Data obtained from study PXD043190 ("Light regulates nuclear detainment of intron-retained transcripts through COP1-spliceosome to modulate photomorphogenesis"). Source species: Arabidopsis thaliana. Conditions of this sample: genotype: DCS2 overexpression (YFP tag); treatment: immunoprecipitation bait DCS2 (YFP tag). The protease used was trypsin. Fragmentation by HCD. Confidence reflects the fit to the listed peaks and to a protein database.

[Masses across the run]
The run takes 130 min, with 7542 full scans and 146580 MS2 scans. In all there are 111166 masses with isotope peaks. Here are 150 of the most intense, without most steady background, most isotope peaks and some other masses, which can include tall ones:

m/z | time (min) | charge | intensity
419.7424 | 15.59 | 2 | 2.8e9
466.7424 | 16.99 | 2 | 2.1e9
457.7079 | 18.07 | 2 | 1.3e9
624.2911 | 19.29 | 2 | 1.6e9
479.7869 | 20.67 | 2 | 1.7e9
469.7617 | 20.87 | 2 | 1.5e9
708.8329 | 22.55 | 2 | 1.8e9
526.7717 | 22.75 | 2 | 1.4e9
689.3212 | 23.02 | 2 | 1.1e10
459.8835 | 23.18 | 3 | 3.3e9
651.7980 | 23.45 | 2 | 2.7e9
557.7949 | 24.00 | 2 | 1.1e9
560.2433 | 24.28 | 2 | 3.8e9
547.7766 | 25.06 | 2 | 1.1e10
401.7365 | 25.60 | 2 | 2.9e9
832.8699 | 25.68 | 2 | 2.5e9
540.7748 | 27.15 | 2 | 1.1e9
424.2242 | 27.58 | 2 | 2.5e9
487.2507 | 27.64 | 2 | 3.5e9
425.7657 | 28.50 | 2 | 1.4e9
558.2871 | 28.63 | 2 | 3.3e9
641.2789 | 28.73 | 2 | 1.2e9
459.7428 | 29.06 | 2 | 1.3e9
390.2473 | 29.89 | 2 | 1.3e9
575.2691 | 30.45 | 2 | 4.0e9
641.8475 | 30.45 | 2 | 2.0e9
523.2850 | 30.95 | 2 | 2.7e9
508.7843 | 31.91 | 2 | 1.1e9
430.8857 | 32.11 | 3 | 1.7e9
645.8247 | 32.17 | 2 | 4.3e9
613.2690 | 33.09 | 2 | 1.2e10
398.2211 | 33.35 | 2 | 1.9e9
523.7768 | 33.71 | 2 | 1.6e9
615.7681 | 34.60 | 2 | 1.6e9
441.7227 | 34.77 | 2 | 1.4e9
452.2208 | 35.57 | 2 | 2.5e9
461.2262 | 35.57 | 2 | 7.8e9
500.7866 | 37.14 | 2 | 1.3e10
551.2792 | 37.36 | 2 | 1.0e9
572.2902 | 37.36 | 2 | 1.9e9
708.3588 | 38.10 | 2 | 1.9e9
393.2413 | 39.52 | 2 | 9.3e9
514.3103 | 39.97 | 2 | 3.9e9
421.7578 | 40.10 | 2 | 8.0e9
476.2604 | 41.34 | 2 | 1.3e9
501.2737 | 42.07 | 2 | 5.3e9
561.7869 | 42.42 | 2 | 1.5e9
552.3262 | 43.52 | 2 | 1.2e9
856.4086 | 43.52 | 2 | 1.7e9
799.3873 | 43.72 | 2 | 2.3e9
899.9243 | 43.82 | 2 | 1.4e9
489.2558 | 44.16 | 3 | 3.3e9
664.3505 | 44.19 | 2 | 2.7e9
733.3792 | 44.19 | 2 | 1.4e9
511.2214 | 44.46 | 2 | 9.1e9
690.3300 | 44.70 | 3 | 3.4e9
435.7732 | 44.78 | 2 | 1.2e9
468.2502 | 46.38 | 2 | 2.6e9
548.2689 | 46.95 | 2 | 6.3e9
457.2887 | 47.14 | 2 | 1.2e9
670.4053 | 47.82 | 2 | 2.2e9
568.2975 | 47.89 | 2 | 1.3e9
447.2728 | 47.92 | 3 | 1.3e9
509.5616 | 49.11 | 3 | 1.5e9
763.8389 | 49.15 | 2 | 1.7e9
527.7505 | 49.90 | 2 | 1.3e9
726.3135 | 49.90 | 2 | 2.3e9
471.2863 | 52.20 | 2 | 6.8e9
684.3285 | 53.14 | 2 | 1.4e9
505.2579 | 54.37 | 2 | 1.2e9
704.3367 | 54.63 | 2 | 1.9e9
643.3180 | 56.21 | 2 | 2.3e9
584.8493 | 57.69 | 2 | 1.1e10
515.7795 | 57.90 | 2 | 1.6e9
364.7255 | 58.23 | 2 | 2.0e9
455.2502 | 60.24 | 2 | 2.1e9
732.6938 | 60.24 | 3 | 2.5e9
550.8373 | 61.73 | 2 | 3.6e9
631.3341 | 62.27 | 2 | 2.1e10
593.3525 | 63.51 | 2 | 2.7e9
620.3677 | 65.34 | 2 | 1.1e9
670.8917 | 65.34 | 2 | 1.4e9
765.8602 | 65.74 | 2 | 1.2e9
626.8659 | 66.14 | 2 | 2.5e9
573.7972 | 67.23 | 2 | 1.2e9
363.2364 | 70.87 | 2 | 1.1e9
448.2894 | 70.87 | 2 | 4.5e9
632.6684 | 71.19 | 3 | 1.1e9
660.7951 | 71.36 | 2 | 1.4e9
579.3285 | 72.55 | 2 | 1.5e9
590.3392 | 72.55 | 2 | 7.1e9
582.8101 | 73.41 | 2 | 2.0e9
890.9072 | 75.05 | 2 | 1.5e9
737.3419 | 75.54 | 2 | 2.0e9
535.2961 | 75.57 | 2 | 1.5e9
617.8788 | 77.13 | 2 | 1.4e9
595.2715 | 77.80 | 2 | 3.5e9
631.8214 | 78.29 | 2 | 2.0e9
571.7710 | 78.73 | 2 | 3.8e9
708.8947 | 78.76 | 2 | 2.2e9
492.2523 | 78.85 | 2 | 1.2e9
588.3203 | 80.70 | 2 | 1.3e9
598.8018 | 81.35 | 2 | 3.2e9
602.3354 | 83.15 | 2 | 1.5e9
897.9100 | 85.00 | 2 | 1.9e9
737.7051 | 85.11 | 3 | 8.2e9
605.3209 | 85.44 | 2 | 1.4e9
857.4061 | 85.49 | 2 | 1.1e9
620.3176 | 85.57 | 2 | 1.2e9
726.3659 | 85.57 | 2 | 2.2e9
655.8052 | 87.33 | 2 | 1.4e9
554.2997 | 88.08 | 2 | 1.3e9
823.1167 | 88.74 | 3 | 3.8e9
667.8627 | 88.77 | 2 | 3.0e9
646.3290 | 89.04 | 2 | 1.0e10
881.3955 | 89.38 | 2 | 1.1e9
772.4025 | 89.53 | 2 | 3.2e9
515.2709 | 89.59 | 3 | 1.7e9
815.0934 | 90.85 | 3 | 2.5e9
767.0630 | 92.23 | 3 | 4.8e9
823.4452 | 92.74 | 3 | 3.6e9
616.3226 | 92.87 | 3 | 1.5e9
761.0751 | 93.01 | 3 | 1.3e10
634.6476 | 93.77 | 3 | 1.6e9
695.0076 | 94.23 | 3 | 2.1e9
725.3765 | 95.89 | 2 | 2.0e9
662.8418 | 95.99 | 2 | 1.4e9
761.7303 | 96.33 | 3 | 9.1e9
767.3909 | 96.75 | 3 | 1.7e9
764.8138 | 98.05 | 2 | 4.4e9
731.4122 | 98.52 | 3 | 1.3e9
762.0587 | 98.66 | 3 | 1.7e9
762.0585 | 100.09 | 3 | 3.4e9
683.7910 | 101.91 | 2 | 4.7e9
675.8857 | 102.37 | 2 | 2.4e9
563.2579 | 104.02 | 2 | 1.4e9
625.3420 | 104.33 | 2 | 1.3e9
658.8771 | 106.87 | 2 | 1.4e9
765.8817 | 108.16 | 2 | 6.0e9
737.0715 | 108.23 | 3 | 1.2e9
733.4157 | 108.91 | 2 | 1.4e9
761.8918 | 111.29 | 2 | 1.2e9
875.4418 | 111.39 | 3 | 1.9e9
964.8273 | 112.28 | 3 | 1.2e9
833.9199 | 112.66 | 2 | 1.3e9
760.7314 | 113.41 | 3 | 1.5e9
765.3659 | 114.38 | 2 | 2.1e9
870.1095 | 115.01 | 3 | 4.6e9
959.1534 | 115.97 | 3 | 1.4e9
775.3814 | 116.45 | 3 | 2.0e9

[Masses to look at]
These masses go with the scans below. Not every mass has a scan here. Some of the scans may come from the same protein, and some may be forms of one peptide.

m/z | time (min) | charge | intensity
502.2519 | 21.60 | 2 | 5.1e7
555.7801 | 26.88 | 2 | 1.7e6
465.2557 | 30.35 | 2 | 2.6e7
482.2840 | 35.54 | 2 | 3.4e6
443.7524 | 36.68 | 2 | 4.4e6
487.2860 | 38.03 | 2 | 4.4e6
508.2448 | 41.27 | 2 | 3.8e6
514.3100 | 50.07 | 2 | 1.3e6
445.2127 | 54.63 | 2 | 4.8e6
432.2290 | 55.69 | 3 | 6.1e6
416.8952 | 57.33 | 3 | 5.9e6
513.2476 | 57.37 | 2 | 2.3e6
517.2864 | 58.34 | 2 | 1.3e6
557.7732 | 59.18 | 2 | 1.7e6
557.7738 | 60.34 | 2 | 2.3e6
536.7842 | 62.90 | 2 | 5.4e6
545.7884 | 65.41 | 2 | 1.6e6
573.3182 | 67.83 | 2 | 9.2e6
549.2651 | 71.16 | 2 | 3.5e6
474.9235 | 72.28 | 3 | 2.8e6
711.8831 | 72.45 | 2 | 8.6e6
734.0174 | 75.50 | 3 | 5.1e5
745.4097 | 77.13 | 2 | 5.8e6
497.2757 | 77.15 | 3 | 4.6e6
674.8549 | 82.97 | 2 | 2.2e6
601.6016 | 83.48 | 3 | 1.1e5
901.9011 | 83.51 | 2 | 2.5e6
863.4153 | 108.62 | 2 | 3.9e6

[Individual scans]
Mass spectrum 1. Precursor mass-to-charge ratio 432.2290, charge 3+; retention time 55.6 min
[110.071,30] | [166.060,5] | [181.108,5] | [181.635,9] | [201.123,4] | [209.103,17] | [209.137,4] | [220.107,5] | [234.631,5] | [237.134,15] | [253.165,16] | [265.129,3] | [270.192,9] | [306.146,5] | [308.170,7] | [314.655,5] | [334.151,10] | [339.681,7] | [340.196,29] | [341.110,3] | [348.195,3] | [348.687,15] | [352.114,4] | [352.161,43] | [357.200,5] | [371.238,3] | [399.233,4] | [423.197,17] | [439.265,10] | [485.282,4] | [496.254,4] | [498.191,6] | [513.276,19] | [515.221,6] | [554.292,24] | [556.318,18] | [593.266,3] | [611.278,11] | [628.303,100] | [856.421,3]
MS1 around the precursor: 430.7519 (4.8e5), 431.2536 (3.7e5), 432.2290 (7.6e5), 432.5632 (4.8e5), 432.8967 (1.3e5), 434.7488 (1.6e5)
Ion assignments:
- Imm-H, 110.071
- int. HA-28, 181.108
- int. HA, 209.103
- int. VH-28, 209.137
- int. VH, 237.134
- b2-17, 253.165
- b2, 270.192
- int. VHA, 308.170
- b5^2+, 314.655
- y3, 340.196
- int. DVH, 352.161
- a3, 371.238
- b3, 399.233
- int. DVHA, 423.197
- y4, 439.265
- a4, 485.282
- b4-17, 496.254
- b4, 513.276
- int. REND, 515.221
- y5, 554.292
- b5-17, 611.278
- b5, 628.303
- b7, 856.421
Candidate: LRENDLDVHAL
How sure: very strong, 99%

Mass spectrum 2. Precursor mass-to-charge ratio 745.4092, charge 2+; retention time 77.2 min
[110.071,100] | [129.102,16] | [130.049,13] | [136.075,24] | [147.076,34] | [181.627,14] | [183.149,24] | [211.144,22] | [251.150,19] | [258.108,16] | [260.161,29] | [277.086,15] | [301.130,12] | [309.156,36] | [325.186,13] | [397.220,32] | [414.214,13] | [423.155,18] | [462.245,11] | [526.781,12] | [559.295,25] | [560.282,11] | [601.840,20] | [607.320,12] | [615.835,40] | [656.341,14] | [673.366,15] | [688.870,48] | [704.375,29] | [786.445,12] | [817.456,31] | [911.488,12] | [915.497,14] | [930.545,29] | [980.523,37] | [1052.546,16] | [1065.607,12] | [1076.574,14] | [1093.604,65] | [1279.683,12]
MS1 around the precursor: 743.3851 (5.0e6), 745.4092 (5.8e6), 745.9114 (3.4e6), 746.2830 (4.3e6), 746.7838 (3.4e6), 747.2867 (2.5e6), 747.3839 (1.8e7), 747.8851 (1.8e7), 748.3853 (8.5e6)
Ion assignments:
- Imm-H, 110.071
- y1-17, 130.049
- Imm-Y, 136.075
- y1, 147.076
- a2, 183.149
- b2, 211.144
- int. HL, 251.150
- y2, 260.161
- int. YH, 301.130
- int. PLN, 325.186
- y3, 397.220
- int. LYH, 414.214
- int. PLNH, 462.245
- y8^2+, 526.781
- y4, 560.282
- b10-17^2+, 607.320
- b10^2+, 615.835
- y5-17, 656.341
- y5, 673.366
- y11^2+, 688.870
- b6, 704.375
- y6, 786.445
- b7, 817.456
- y7, 915.497
- b8, 930.545
- y8, 1052.546
- a9, 1065.607
- b9-17, 1076.574
- b9, 1093.604
- y10, 1279.683
Candidate: LPLNHEILYHLQ
How sure: very strong, 99%

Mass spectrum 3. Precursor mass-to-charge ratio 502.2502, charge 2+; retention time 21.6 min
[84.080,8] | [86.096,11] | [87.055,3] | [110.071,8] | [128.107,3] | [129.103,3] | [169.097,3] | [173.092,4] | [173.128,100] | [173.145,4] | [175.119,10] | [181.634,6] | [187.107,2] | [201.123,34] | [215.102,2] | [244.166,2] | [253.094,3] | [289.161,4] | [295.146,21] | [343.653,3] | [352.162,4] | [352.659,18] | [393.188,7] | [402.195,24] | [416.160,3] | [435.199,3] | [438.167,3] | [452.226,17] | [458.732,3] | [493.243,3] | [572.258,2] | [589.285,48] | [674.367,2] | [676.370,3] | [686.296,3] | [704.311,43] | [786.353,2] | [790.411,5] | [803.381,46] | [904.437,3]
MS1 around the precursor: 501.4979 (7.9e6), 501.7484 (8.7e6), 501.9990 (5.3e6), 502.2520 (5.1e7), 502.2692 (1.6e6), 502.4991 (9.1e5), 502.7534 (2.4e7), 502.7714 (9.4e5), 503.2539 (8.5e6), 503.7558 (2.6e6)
Ion assignments:
- Imm-L/I, 86.096
- Imm-N, 87.055
- Imm-H, 110.071
- a2, 173.128
- y1, 175.119
- int. VD-28, 187.107
- b2, 201.123
- int. VD, 215.102
- int. DH, 253.094
- y2, 289.161
- y4^2+, 295.146
- y5-18^2+, 343.653
- int. VDH, 352.162
- y5^2+, 352.659
- y6-18^2+, 393.188
- y6^2+, 402.195
- y3-17, 435.199
- y3, 452.226
- y7^2+, 458.732
- prec-18^2+, 493.243
- y4-17, 572.258
- y4, 589.285
- y5-18, 686.296
- y5, 704.311
- y6-17, 786.353
- y6, 803.381
Candidate: SIVDHYNR
How sure: very strong, 99%

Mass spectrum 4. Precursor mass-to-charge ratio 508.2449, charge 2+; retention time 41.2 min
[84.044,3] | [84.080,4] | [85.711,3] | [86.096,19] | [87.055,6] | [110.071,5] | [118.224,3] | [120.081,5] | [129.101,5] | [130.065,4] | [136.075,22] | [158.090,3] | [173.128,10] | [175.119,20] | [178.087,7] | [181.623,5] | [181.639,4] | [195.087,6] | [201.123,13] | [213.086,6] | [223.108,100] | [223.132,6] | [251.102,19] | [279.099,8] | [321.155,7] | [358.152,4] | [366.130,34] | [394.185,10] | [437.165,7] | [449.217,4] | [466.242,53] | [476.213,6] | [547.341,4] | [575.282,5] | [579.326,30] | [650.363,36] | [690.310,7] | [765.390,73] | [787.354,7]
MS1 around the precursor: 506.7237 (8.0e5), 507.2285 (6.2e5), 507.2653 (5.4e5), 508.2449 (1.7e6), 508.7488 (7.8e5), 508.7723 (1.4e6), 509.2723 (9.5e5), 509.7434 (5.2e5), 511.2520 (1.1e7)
Ion assignments:
- Imm-L/I, 86.096
- Imm-Y, 136.075
- y1-17, 158.090
- y1, 175.119
- a2, 223.108
- b2, 251.102
- int. YD, 279.099
- y2-17, 321.155
- b3, 366.130
- b4, 437.165
- y4-17, 449.217
- y4, 466.242
- y5, 579.326
- y6, 650.363
- y7, 765.390
Candidate: SYDAIGAYR
How sure: very strong, 99%

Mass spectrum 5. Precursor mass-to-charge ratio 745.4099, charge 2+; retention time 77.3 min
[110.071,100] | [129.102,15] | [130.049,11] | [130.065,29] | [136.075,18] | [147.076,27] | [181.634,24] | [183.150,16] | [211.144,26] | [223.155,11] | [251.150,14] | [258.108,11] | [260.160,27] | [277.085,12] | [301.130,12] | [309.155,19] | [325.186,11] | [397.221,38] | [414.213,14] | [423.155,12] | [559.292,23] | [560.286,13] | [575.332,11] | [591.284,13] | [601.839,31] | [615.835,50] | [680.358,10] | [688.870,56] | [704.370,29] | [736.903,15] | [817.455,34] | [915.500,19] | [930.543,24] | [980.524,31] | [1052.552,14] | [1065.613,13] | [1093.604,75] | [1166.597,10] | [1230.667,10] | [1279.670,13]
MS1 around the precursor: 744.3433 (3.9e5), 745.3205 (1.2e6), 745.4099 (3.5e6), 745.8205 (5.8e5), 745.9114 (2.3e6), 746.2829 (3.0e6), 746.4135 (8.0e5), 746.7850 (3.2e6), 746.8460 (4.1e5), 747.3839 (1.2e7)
The same precursor as scan 2 and at about the same time. Recurring here: that scan's y1, y2, y3, y4, y7, y8, y10 and y11^2+.
Ion assignments:
- Imm-H, 110.071
- y1-17, 130.049
- Imm-Y, 136.075
- y1, 147.076
- a2, 183.150
- b2, 211.144
- int. HL-28, 223.155
- int. HL, 251.150
- y2, 260.160
- int. YH, 301.130
- int. PLN, 325.186
- y3, 397.221
- int. LYH, 414.213
- y4, 560.286
- b5, 575.332
- b10^2+, 615.835
- y11-17^2+, 680.358
- y11^2+, 688.870
- b6, 704.370
- prec-17^2+, 736.903
- b7, 817.455
- y7, 915.500
- b8, 930.543
- y8, 1052.552
- a9, 1065.613
- b9, 1093.604
- y9, 1166.597
- b10, 1230.667
- y10, 1279.670
Candidate: LPLNHEILYHLQ
How sure: very strong, 99%

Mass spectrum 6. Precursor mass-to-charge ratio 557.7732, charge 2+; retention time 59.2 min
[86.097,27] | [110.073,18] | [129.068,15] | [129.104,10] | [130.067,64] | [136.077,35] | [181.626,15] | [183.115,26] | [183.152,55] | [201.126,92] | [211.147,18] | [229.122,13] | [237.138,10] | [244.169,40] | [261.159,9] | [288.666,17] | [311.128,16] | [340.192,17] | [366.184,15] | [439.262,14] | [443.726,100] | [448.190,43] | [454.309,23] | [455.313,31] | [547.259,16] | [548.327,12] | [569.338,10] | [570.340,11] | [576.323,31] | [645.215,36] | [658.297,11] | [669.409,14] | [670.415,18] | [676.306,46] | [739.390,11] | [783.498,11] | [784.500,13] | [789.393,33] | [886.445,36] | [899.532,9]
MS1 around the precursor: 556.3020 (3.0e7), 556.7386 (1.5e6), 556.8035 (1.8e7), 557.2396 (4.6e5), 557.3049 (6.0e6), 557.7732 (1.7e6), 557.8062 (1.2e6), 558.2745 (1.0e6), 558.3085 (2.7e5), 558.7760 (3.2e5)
Ion assignments:
- Imm-L/I, 86.097
- Imm-H, 110.073
- Imm-Y, 136.077
- int. PI-28, 183.152
- a2, 201.126
- int. PI, 211.147
- b2, 229.122
- int. VH, 237.138
- y2, 311.128
- int. PIE, 340.192
- int. EVH, 366.184
- b4, 439.262
- y7^2+, 443.726
- y3, 448.190
- y4, 547.259
- int. PIEVH, 576.323
- y5-18, 658.297
- y5, 676.306
- int. PIEVHY, 739.390
- y6, 789.393
- y7, 886.445
Candidate: EVPIEVHYE
How sure: very strong, 99%

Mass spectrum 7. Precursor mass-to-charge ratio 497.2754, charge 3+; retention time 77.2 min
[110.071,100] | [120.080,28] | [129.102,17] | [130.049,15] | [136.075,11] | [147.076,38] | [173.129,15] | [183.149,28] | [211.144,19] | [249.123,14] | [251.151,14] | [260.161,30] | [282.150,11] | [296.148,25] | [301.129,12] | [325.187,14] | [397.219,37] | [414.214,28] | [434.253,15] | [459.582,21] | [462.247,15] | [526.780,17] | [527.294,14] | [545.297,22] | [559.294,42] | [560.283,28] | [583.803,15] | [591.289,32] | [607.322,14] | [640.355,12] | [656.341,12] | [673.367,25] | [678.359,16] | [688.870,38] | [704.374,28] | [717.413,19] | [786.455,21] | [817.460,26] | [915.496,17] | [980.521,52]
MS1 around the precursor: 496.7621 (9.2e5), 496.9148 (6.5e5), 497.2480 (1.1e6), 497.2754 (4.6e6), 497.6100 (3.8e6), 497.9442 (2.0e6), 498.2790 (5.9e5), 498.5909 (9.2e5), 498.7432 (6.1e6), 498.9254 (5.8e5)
Same neutral mass as scan 2, in a different charge state and at about the same time. Shared peaks include that scan's y2, y3, y4, y5, y6, y7, y8^2+ and y11^2+.
Ion assignments:
- Imm-H, 110.071
- y1-17, 130.049
- Imm-Y, 136.075
- y1, 147.076
- a2, 183.149
- b2, 211.144
- int. HL, 251.151
- y2, 260.161
- int. YH, 301.129
- int. PLN, 325.187
- y3, 397.219
- int. LYH, 414.214
- y11^3+, 459.582
- int. PLNH, 462.247
- y8^2+, 526.780
- int. ILYH, 527.294
- y4, 560.283
- y9^2+, 583.803
- int. PLNHE, 591.289
- b10-17^2+, 607.322
- y5-17, 656.341
- y5, 673.367
- y11^2+, 688.870
- b6, 704.374
- y6, 786.455
- b7, 817.460
- y7, 915.496
Candidate: LPLNHEILYHLQ
How sure: very strong, 99%

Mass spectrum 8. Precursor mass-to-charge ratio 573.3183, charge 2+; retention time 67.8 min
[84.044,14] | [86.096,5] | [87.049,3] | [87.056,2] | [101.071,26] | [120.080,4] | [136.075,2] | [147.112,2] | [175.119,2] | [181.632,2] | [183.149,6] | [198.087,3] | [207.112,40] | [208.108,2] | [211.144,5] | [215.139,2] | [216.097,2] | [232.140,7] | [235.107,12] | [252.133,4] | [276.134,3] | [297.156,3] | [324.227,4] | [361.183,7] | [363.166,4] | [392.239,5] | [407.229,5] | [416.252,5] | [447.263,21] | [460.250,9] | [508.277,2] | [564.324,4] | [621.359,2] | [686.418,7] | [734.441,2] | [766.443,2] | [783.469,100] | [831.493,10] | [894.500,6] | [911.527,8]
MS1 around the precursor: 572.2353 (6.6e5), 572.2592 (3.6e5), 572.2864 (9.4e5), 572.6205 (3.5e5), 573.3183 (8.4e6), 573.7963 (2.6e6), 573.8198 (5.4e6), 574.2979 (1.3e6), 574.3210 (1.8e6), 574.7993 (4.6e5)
Ion assignments:
- Imm-E-18, 84.044
- Imm-L/I, 86.096
- Imm-Q, 101.071
- Imm-F, 120.080
- y1, 175.119
- int. PI-28, 183.149
- a2, 207.112
- int. PI, 211.144
- y2, 232.140
- b2, 235.107
- int. FQ, 276.134
- int. PIL, 324.227
- y3, 361.183
- b3, 363.166
- y7^2+, 392.239
- y8-18^2+, 447.263
- y4, 460.250
- y6, 686.418
- y7-17, 766.443
- y7, 783.469
- y8-17, 894.500
- y8, 911.527
Candidate: SFQPILVEGR
How sure: very strong, 99%

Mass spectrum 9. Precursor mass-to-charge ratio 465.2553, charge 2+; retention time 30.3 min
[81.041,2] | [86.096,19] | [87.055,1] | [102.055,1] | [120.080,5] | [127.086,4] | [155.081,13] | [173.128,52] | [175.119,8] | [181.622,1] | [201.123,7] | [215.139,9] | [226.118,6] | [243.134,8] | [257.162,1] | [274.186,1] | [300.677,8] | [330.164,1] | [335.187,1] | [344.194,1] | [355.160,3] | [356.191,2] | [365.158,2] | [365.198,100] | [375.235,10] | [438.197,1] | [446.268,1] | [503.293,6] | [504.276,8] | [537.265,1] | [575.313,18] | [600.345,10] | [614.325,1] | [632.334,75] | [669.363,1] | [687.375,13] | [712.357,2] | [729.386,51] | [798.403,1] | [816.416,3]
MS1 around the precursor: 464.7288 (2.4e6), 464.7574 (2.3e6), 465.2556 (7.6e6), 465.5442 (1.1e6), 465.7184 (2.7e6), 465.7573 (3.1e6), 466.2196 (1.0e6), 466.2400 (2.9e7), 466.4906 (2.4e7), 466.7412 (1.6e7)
Ion assignments:
- Imm-L/I, 86.096
- Imm-E, 102.055
- y1, 175.119
- a2, 215.139
- int. PGA, 226.118
- b2, 243.134
- y6^2+, 300.677
- b3, 330.164
- y7-18^2+, 335.187
- y7^2+, 344.194
- y3, 375.235
- y4, 446.268
- y5, 503.293
- b6-18, 537.265
- y6, 600.345
- y7-18, 669.363
- y7, 687.375
- y8-18, 798.403
- y8, 816.416
Candidate: IESPGALSR
How sure: very strong, 99%

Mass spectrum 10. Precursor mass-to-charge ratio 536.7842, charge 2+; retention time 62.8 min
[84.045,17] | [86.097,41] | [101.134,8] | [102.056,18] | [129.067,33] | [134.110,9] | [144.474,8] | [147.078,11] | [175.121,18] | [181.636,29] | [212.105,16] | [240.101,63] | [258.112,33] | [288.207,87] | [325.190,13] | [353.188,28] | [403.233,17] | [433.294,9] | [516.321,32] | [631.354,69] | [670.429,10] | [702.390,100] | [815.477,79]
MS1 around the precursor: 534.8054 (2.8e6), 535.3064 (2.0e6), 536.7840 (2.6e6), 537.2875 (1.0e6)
Ion assignments:
- Imm-E-18, 84.045
- Imm-L/I, 86.097
- a1, 102.056
- y1, 175.121
- b2-18, 240.101
- b2, 258.112
- y2, 288.207
- b3-18, 353.188
- y3, 403.233
- y4, 516.321
- y5, 631.354
- y6, 702.390
- y7, 815.477
Candidate: EQLADLDLR
How sure: very strong, 99%

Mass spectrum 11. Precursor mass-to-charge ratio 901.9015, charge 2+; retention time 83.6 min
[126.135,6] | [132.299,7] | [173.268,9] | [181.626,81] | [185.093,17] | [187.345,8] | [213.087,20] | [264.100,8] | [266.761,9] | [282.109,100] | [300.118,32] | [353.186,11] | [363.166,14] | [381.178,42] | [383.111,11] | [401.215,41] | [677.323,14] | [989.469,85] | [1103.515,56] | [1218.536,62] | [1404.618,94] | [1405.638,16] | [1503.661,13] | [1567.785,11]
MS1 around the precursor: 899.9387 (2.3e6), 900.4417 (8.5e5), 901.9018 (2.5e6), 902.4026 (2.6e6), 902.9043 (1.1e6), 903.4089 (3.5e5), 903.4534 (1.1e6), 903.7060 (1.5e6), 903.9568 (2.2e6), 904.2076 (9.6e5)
Ion assignments:
- a2, 185.093
- b2, 213.087
- b3-18, 282.109
- b3, 300.118
- int. SQF, 363.166
- b4-18, 381.178
- y3, 401.215
- y5, 677.323
- y8, 989.469
- y9, 1103.515
- y10, 1218.536
- y11, 1404.618
Candidate: DPSVWDNPSQFEPER
How sure: very strong, 99%

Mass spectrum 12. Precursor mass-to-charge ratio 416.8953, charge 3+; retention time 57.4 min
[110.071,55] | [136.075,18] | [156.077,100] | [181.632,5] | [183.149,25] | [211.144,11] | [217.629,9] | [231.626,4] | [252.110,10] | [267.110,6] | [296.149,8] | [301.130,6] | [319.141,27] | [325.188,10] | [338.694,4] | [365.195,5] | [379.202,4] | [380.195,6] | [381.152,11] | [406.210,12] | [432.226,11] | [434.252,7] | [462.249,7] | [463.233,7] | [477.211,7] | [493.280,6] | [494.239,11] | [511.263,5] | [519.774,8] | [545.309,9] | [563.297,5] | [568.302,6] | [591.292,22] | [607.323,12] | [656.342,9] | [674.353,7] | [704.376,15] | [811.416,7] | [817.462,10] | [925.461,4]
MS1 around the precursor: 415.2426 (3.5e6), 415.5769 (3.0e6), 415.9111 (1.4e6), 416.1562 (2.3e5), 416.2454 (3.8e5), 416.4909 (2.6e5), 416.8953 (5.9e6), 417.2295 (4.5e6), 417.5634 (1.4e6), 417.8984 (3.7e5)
Relative to scan 2, the neutral mass is about 241.14 Da lighter. Shared peaks include that scan's b2, b6 and b7. Moved by the same mass: scan 2's y3 to 156.077 (y1 here), y4 to 319.141 (y2 here), y5 to 432.226 (y3 here), y6 to 545.309 (y4 here), y7 to 674.353 (y5 here).
Ion assignments:
- Imm-H, 110.071
- Imm-Y, 136.075
- y1, 156.077
- a2, 183.149
- b2, 211.144
- int. NH, 252.110
- int. HE, 267.110
- y2-18, 301.130
- y2, 319.141
- int. PLN, 325.188
- int. LNH, 365.195
- y9^3+, 379.202
- int. HEI, 380.195
- int. NHE, 381.152
- y6^2+, 406.210
- y3, 432.226
- int. PLNH, 462.249
- y7^2+, 463.233
- int. HEIL, 493.280
- int. LNHE, 494.239
- y8-17^2+, 511.263
- y8^2+, 519.774
- y4, 545.309
- y9^2+, 568.302
- int. PLNHE, 591.292
- y5-18, 656.342
- y5, 674.353
- b6, 704.376
- y6, 811.416
- b7, 817.462
- y7, 925.461
Candidate: LPLNHEILYH
How sure: very strong, 99%

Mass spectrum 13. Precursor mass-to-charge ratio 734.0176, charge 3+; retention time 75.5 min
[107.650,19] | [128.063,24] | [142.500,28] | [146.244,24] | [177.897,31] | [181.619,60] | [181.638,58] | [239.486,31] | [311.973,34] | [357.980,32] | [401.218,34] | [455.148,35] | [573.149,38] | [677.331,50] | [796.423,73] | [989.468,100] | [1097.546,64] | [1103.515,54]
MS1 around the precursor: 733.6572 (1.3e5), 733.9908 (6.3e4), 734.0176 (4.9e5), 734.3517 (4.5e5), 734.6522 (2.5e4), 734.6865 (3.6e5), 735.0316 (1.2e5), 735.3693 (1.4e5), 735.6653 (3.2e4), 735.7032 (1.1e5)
Against scan 11, the neutral mass is about 397.24 Da heavier. Recurring here: scan 11's y3, y5, y8 and y9.
Ion assignments:
- y3, 401.218
- y5, 677.331
- b8, 796.423
- y8, 989.468
- b10, 1097.546
- y9, 1103.515
Candidate: AIGRDPSVWDNPSQFEPER
How sure: strong, 90%

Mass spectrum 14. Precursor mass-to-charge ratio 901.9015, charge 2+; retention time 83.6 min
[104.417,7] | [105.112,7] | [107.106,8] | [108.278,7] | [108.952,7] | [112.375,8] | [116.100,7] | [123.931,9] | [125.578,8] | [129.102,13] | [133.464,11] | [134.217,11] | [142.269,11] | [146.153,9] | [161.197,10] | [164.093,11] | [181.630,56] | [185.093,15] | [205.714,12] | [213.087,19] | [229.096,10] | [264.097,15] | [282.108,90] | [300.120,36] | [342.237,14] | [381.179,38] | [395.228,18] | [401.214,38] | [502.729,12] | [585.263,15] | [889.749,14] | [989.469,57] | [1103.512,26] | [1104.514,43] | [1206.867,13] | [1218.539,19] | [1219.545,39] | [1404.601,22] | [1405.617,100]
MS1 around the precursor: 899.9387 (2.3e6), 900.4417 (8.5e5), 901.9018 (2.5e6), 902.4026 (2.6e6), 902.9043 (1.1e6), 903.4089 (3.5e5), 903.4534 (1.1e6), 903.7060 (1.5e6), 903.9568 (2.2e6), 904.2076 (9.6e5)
Same precursor as scan 11 and at about the same time. The peaks in common include scan 11's b2, b3, y3, y8, y9 and y10.
Ion assignments:
- a2, 185.093
- b2, 213.087
- b3-18, 282.108
- b3, 300.120
- b4-18, 381.179
- y3, 401.214
- b5, 585.263
- y8, 989.469
- y9, 1103.512
- y10, 1218.539
Candidate: DPSVWDNPSQFEPER
How sure: very strong, 99%

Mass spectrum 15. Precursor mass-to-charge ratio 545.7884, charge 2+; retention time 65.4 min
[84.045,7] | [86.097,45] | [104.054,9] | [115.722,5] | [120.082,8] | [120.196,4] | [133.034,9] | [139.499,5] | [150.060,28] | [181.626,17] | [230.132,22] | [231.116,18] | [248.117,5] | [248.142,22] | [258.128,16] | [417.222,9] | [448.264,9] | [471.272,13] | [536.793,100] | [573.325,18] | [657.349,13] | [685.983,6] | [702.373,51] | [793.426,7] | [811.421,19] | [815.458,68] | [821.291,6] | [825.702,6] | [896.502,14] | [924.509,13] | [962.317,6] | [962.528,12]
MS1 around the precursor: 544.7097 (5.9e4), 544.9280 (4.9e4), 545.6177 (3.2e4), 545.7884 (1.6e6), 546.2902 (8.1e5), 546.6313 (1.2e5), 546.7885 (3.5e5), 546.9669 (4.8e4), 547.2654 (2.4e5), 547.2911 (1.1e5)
Ion assignments:
- Imm-E-18, 84.045
- Imm-L/I, 86.097
- Imm-M, 104.054
- Imm-F, 120.082
- y1, 150.060
- a2, 248.142
- b2-18, 258.128
- y4, 417.222
- b8^2+, 471.272
- prec-18^2+, 536.793
- y5, 573.325
- b5-17, 657.349
- y6, 702.373
- b7-17, 811.421
- y7, 815.458
- b8-17, 924.509
- y8, 962.528
Candidate: QFIERPGIM
How sure: very strong, 99%

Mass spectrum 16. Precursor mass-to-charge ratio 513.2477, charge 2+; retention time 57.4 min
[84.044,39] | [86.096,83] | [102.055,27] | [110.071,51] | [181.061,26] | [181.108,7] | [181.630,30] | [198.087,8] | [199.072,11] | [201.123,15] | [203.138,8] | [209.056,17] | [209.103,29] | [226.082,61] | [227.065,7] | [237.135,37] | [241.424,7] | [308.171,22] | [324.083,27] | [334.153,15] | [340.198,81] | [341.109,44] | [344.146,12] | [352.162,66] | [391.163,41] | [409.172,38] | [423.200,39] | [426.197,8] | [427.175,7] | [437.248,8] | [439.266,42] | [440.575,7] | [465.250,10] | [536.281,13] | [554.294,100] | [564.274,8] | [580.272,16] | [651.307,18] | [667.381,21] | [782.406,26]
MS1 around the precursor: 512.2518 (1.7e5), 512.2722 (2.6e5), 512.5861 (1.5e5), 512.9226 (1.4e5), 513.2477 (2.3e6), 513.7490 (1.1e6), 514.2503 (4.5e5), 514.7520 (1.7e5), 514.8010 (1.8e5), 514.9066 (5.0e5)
Compared with scan 1, the neutral mass is about 269.18 Da lighter. Recurring here: scan 1's y3, y4 and y5.
Ion assignments:
- Imm-E-18, 84.044
- Imm-L/I, 86.096
- a1, 102.055
- Imm-H, 110.071
- int. HA-28, 181.108
- y2, 203.138
- int. HA, 209.103
- b2-18, 226.082
- b2-17, 227.065
- int. VH, 237.135
- int. VHA, 308.171
- y3, 340.198
- b3-18, 341.109
- int. DLD, 344.146
- int. DVH, 352.162
- int. DVHA, 423.200
- y4, 439.266
- y5-18, 536.281
- y5, 554.294
- y6, 667.381
- y7, 782.406
Candidate: ENDLDVHAL
How sure: very strong, 99%

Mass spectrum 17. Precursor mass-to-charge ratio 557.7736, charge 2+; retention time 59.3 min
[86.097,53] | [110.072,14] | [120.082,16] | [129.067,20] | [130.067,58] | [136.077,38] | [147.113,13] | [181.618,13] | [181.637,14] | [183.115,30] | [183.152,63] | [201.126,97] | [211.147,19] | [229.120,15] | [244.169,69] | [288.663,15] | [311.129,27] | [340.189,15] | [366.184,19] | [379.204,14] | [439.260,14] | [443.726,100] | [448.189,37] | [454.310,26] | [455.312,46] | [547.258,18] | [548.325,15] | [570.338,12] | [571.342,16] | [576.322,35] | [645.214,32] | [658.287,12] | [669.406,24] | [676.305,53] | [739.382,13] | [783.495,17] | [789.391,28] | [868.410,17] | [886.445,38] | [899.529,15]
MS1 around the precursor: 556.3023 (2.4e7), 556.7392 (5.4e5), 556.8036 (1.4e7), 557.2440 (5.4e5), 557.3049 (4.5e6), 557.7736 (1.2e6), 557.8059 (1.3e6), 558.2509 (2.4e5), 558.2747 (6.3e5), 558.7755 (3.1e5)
The same precursor as scan 6 and at about the same time. Shared peaks include scan 6's b4, y2, y3, y4, y5, y6, y7 and y7^2+.
Ion assignments:
- Imm-L/I, 86.097
- Imm-H, 110.072
- Imm-Y, 136.077
- int. PI-28, 183.152
- a2, 201.126
- int. PI, 211.147
- b2, 229.120
- y2, 311.129
- int. PIE, 340.189
- int. EVH, 366.184
- b4, 439.260
- y7^2+, 443.726
- y3, 448.189
- y4, 547.258
- int. PIEVH, 576.322
- y5-18, 658.287
- y5, 676.305
- y6, 789.391
- y7, 886.445
Candidate: EVPIEVHYE
How sure: very strong, 99%

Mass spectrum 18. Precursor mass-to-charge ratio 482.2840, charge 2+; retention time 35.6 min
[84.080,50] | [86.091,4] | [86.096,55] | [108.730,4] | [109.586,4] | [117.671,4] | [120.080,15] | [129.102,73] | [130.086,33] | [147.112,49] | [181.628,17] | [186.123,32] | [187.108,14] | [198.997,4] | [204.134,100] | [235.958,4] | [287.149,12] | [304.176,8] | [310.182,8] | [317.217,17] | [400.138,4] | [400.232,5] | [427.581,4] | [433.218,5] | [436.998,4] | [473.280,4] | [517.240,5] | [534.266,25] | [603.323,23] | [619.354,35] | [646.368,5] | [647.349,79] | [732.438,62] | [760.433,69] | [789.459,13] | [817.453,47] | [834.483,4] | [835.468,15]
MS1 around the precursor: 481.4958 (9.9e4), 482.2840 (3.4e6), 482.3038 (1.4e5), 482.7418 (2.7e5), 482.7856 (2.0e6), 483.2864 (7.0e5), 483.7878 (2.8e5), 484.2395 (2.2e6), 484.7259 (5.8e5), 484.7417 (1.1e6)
Ion assignments:
- Imm-K-17, 84.080
- Imm-L/I, 86.096
- Imm-F, 120.080
- y1-18, 129.102
- y1-17, 130.086
- y1, 147.112
- y2-18, 186.123
- y2-17, 187.108
- y2, 204.134
- b2-17, 287.149
- b2, 304.176
- y3, 317.217
- b3, 433.218
- prec-18^2+, 473.280
- b4-17, 517.240
- b4, 534.266
- a5, 619.354
- b5, 647.349
- a6, 732.438
- b6, 760.433
- a7, 789.459
- b7, 817.453
Candidate: FRETLLGK
How sure: very strong, 99%

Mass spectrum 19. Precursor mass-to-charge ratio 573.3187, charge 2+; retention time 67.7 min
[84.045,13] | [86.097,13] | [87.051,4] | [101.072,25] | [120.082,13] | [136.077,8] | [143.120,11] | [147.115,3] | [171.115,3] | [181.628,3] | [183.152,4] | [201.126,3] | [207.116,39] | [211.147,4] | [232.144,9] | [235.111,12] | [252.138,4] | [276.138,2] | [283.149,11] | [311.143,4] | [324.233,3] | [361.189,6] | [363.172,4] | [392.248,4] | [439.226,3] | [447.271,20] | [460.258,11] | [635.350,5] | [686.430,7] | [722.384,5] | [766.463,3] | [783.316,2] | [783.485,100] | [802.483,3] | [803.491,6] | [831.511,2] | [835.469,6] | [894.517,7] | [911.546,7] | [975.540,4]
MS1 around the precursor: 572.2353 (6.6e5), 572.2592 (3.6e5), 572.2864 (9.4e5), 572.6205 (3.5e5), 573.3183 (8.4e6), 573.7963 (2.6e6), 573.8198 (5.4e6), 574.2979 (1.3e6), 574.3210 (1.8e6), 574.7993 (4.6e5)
Same precursor as scan 8 and at about the same time. The peaks in common include scan 8's b3, y2, y3, y4, y6, y7, y7^2+ and y8.
Ion assignments:
- Imm-E-18, 84.045
- Imm-L/I, 86.097
- Imm-Q, 101.072
- Imm-F, 120.082
- int. PI-28, 183.152
- a2, 207.116
- int. PI, 211.147
- y2, 232.144
- b2, 235.111
- int. FQ, 276.138
- int. PIL, 324.233
- y3, 361.189
- b3, 363.172
- y7^2+, 392.248
- y8-18^2+, 447.271
- y4, 460.258
- y6, 686.430
- y7-17, 766.463
- y7, 783.485
- y8-17, 894.517
- y8, 911.546
Candidate: SFQPILVEGR
How sure: very strong, 99%

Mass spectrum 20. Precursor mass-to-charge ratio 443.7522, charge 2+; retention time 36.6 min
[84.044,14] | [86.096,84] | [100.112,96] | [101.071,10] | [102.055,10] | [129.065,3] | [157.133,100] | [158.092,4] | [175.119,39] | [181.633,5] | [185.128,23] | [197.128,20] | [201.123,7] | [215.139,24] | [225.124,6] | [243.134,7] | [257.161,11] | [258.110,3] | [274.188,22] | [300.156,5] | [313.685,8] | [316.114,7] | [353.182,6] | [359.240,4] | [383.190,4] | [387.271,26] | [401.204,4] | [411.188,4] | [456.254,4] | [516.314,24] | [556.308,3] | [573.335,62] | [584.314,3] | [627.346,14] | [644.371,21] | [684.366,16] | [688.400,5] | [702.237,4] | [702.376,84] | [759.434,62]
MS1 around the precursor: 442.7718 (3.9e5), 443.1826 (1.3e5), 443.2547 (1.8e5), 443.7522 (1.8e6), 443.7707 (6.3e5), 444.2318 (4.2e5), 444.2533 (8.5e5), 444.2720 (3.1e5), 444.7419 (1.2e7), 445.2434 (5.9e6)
Ion assignments:
- Imm-E-18, 84.044
- Imm-L/I, 86.096
- Imm-Q, 101.071
- a1, 102.055
- y1-17, 158.092
- y1, 175.119
- a2, 215.139
- b2-18, 225.124
- b2, 243.134
- y2-17, 257.161
- y2, 274.188
- y5-18^2+, 313.685
- b3-18, 353.182
- y3, 387.271
- y4, 516.314
- y5-17, 627.346
- y5, 644.371
Candidate: ELQEIVR
How sure: weak, 55%
Alternatives: ALEGEIVR [very weak, 35%]

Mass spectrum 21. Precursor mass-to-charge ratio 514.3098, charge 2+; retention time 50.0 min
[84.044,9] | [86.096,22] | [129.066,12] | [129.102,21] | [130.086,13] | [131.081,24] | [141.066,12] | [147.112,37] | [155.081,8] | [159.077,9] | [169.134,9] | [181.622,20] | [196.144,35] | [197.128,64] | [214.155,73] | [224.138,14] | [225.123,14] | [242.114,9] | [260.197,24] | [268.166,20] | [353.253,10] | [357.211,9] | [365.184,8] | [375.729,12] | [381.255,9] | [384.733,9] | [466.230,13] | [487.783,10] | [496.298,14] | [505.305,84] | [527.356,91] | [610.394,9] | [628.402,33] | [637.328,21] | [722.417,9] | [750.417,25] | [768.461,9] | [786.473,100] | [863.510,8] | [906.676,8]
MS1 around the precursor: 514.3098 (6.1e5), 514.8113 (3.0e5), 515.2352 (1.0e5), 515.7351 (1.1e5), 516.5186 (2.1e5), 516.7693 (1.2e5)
Ion assignments:
- Imm-Q-17, 84.044
- Imm-L/I, 86.096
- y1-18, 129.102
- y1-17, 130.086
- int. GT-28, 131.081
- int. GT-18, 141.066
- y1, 147.112
- int. PG, 155.081
- int. GT, 159.077
- a2, 214.155
- b2-18, 224.138
- b2-17, 225.123
- y2, 260.197
- int. PGL, 268.166
- y8-18^2+, 384.733
- prec-18^2+, 505.305
- y5, 527.356
- y6-18, 610.394
- y6, 628.402
- b7-18, 637.328
- b8-18, 750.417
- y8-18, 768.461
- y8, 786.473
Candidate: QIGTTPGLLK
How sure: very strong, 99%

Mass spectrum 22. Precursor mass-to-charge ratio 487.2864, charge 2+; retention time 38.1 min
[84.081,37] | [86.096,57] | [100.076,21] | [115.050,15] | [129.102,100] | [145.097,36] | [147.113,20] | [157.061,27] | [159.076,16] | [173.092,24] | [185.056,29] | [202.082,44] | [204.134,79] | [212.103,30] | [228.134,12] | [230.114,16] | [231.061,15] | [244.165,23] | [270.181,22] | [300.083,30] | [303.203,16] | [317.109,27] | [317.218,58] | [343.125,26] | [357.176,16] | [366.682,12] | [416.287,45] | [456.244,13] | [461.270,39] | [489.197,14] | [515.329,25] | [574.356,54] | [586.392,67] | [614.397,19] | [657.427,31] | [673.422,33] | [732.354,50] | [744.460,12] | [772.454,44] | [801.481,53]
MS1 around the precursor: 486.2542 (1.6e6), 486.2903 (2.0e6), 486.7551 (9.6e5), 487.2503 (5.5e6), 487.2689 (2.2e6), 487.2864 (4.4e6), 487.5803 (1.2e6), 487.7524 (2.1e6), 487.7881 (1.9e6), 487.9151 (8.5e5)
Ion assignments:
- Imm-K-17, 84.081
- Imm-L/I, 86.096
- y1-18, 129.102
- a2, 145.097
- y1, 147.113
- b2, 173.092
- y2, 204.134
- b3-18, 212.103
- int. GAV, 228.134
- b3, 230.114
- y3, 303.203
- y5, 461.270
- y6, 574.356
- y7, 673.422
- y8, 744.460
- y9, 801.481
Candidate: ATGAVLSAVGK
How sure: very strong, 99%

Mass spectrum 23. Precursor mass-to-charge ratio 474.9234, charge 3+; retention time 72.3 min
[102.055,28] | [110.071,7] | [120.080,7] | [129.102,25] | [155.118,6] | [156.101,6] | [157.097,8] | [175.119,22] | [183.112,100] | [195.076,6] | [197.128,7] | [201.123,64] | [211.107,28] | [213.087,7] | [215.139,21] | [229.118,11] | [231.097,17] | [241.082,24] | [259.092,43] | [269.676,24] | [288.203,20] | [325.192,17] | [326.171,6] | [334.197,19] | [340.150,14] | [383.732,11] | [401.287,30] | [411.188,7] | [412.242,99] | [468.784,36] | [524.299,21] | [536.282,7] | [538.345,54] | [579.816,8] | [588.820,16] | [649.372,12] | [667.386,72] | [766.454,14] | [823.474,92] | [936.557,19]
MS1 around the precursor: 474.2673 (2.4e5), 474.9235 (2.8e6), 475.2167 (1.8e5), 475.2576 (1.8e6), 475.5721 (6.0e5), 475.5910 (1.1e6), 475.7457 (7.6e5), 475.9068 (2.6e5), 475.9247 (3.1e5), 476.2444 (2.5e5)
Ion assignments:
- a1, 102.055
- Imm-H, 110.071
- int. GV-28, 129.102
- int. GV, 157.097
- y1, 175.119
- a2, 201.123
- b2-18, 211.107
- b2, 229.118
- int. EE-28, 231.097
- int. EE-18, 241.082
- int. EE, 259.092
- y4^2+, 269.676
- y2, 288.203
- y5-18^2+, 325.192
- y5^2+, 334.197
- b3-18, 340.150
- y6^2+, 383.732
- y3, 401.287
- y7^2+, 412.242
- y8^2+, 468.784
- y9-18^2+, 524.299
- y4, 538.345
- y10-18^2+, 588.820
- y5-18, 649.372
- y5, 667.386
- y6, 766.454
- y7, 823.474
- y8, 936.557
Candidate: EVEEIGVEHLLR
How sure: very strong, 99%

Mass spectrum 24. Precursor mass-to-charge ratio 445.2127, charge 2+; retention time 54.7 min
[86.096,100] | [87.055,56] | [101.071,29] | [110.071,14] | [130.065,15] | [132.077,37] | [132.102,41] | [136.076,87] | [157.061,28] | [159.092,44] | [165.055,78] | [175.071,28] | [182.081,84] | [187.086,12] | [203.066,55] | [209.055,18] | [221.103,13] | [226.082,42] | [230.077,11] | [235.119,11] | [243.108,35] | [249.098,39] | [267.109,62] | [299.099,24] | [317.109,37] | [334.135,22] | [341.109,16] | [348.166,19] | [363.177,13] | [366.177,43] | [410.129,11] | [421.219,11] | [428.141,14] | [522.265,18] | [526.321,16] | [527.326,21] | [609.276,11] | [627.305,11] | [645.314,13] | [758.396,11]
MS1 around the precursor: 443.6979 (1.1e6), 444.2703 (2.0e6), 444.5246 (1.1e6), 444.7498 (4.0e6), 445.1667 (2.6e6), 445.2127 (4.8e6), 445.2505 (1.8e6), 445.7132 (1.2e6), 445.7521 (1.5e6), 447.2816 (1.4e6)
Ion assignments:
- Imm-H, 110.071
- Imm-Y, 136.076
- Imm-W, 159.092
- y1, 182.081
- b2-18, 249.098
- b2, 267.109
- b3-18, 348.166
- b3, 366.177
- b5, 522.265
Candidate: EHVVGWY
How sure: strong, 95%

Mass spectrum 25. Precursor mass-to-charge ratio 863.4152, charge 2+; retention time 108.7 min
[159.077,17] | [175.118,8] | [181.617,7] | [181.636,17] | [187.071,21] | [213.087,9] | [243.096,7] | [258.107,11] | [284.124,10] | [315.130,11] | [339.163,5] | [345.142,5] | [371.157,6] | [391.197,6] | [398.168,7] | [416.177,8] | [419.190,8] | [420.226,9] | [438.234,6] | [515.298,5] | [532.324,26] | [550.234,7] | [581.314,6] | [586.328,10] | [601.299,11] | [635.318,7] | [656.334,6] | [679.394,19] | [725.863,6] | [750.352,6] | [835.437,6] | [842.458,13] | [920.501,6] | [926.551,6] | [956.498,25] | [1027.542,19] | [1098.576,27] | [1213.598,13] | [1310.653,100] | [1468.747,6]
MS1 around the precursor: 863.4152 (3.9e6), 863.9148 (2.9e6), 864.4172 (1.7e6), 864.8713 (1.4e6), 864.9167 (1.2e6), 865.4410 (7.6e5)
Ion assignments:
- a2, 159.077
- y1, 175.118
- b2, 187.071
- int. PD, 213.087
- b3, 258.107
- int. PDA, 284.124
- b4, 315.130
- int. GTPD, 371.157
- b5-18, 398.168
- b5, 416.177
- y4-17, 515.298
- y4, 532.324
- y5, 679.394
- y13-18^2+, 725.863
- y6, 842.458
- y7, 956.498
- y8, 1027.542
- y9, 1098.576
- y10, 1213.598
- y11, 1310.653
Candidate: DAAGTPDAANYFPFLR
How sure: very strong, 99%

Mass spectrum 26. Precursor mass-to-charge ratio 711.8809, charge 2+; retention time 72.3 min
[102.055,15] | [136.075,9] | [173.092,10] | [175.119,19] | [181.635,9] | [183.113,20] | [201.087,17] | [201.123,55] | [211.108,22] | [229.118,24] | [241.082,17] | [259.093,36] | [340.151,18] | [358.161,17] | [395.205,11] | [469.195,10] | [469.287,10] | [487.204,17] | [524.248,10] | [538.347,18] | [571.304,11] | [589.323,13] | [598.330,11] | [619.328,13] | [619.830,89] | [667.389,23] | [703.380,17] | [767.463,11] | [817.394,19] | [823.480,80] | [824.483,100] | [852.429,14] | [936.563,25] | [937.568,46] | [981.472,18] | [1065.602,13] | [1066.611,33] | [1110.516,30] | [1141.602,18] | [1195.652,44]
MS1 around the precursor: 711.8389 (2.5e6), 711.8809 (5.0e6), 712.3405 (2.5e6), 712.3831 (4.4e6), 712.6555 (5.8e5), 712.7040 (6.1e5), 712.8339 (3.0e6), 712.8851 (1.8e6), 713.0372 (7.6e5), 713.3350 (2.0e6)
The same neutral mass as scan 23, in a different charge state and at about the same time. Recurring here: that scan's b2, y1, y4, y5, y7 and y8.
Ion assignments:
- a1, 102.055
- y1, 175.119
- a2, 201.123
- b2-18, 211.108
- b2, 229.118
- b3-18, 340.151
- b3, 358.161
- b4-18, 469.195
- b4, 487.204
- y4, 538.347
- y5, 667.389
- y7, 823.480
- y8, 936.563
- y9, 1065.602
Candidate: EVEEIGVEHLLR
How sure: very strong, 99%

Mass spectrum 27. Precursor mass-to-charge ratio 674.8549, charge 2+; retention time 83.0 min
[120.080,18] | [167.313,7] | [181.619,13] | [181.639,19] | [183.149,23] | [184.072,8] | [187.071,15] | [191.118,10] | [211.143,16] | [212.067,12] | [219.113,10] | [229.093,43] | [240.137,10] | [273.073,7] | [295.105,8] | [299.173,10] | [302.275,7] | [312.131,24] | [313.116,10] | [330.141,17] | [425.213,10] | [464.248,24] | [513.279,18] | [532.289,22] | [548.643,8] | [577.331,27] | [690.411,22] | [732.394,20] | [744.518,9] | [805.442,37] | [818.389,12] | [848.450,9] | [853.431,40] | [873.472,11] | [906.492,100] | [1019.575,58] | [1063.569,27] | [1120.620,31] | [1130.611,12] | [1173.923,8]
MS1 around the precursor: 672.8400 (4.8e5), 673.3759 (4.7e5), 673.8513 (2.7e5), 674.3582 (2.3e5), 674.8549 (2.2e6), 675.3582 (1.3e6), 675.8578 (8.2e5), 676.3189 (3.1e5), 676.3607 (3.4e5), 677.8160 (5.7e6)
Ion assignments:
- b2-17, 212.067
- b2, 229.093
- b3-18, 312.131
- b3-17, 313.116
- b3, 330.141
- b4-18, 425.213
- y4, 464.248
- y5, 577.331
- y6, 690.411
- y7, 805.442
- y8, 906.492
- y9, 1019.575
- y10, 1120.620
Candidate: NNTLTDLLTTSR
How sure: very strong, 99%

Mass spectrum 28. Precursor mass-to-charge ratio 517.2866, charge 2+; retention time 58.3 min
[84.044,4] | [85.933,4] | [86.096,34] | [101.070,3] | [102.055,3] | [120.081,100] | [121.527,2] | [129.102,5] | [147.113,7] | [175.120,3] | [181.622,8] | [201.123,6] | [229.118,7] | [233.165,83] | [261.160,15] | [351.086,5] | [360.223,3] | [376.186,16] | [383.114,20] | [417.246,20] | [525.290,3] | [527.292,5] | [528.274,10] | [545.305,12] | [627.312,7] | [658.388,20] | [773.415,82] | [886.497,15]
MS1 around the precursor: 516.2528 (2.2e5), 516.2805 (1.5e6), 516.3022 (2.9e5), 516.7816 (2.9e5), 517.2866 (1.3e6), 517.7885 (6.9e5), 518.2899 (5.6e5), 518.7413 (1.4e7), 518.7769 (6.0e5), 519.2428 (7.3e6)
Ion assignments:
- Imm-Q-17, 84.044
- Imm-L/I, 86.096
- Imm-Q, 101.070
- Imm-F, 120.081
- y1-18, 129.102
- y1, 147.113
- int. LD-28, 201.123
- int. LD, 229.118
- a2, 233.165
- b2, 261.160
- y3, 360.223
- b3, 376.186
- y4, 417.246
- y5-17, 528.274
- y5, 545.305
- y6, 658.388
- y7, 773.415
- y8, 886.497
Candidate: FLDLQGNVK
How sure: very strong, 99%

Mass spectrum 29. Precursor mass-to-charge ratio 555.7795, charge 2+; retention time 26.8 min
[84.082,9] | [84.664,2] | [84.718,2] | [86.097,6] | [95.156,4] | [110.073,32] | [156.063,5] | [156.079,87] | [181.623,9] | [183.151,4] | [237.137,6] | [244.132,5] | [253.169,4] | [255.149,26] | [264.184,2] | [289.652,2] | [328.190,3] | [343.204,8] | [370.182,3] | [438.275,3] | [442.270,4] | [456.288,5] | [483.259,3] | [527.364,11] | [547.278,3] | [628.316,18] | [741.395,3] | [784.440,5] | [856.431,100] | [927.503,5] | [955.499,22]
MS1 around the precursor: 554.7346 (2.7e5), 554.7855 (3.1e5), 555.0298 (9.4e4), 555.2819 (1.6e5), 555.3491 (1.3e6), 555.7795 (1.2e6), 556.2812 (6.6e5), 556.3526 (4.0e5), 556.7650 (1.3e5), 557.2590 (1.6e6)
Relative to scan 1, the neutral mass is about 184.12 Da lighter. Shared peaks include scan 1's b5 and b7. Shifted by that mass: that scan's y3 to 156.079 (y1 here), y4 to 255.149 (y2 here).
Ion assignments:
- Imm-L/I, 86.097
- Imm-H, 110.073
- y1, 156.079
- y2-18, 237.137
- b2-17, 253.169
- y2, 255.149
- int. LDV, 328.190
- y3, 370.182
- y4, 483.259
- prec-17^2+, 547.278
- b5, 628.316
- b6, 741.395
- b7, 856.431
- a8, 927.503
- b8, 955.499
Candidate: LRENDLDVH
How sure: very strong, 98%

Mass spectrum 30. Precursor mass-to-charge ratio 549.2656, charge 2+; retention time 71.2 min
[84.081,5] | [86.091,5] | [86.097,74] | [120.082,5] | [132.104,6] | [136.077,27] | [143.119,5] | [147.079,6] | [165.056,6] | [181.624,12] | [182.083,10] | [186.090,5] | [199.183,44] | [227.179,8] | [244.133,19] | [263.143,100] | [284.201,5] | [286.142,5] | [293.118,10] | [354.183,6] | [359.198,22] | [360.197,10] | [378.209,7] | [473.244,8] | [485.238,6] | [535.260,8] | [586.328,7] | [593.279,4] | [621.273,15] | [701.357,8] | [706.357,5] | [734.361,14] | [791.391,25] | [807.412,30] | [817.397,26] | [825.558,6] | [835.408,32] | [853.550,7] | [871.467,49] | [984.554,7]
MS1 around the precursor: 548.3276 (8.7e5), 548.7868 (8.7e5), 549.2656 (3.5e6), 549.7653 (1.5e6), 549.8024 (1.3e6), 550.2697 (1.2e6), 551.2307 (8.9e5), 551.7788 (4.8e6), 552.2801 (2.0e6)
Ion assignments: -
Candidate: unknown

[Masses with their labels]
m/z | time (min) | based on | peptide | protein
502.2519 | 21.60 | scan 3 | SIVDHYNR | RPN8A (or a close relative)
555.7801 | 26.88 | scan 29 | LRENDLDVH | RPN8A (or a close relative)
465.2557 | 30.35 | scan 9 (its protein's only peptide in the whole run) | IESPGALSR | Ypt/Rab-GAP domain of gyp1p superfamily protein (Q9SVN9) (rests on one peptide)
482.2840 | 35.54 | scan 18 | FRETLLGK | rpoC1
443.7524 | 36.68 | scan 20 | ELQEIVR (uncertain) | -
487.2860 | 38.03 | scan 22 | ATGAVLSAVGK | OEP161
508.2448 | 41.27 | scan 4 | SYDAIGAYR | rpoC1
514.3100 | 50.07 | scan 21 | QIGTTPGLLK | ARID3
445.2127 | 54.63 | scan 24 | EHVVGWY | RPN8A
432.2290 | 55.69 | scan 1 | LRENDLDVHAL | RPN8A (or a close relative)
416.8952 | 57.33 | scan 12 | LPLNHEILYH | RPN8A (or a close relative)
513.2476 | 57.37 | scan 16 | ENDLDVHAL | RPN8A (or a close relative)
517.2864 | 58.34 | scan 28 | FLDLQGNVK | CYP76C1
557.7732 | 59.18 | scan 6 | EVPIEVHYE | rpoC1
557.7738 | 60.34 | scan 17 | EVPIEVHYE | rpoC1
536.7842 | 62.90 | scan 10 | EQLADLDLR | rpoC1
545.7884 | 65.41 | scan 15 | QFIERPGIM | AVPL1 (or a close relative)
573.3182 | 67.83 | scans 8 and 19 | SFQPILVEGR | rpoC1
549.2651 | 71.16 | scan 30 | unknown | -
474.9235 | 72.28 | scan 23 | EVEEIGVEHLLR | RPN8A (or a close relative)
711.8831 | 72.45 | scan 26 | EVEEIGVEHLLR | RPN8A (or a close relative)
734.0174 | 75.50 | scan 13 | AIGRDPSVWDNPSQFEPER | CYP76C1
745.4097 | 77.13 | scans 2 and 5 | LPLNHEILYHLQ | RPN8A (or a close relative)
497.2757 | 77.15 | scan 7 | LPLNHEILYHLQ | RPN8A (or a close relative)
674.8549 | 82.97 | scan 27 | NNTLTDLLTTSR | rpoC1
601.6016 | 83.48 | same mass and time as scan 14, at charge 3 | DPSVWDNPSQFEPER | CYP76C1
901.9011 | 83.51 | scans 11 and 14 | DPSVWDNPSQFEPER | CYP76C1
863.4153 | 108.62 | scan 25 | DAAGTPDAANYFPFLR | CYP76C1

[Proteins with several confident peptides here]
- Scans 1, 2, 3, 5, 7, 12, 16, 23, 24, 26 and 29: 8 peptides of 26S proteasome non-ATPase regulatory subunit 7 homolog A (RPN8A, O24412). These scans cover residues 26-33, 96-102, 108-118, 174-185 and 228-239 of its 308 residues. 7 of the peptides could also come from a close relative.
- Scans 4, 6, 8, 10, 17, 18, 19 and 27: 6 peptides of DNA-directed RNA polymerase subunit beta' (rpoC1, P56763). These scans cover residues 201-209, 303-314, 367-374, 465-474, 584-592 and 617-625 of its 680 residues.
- Scans 11, 13, 14, 25 and 28: 4 peptides of Cytochrome P450 76C1 (CYP76C1, O64636). These scans cover residues 220-244 and 407-425 of its 512 residues.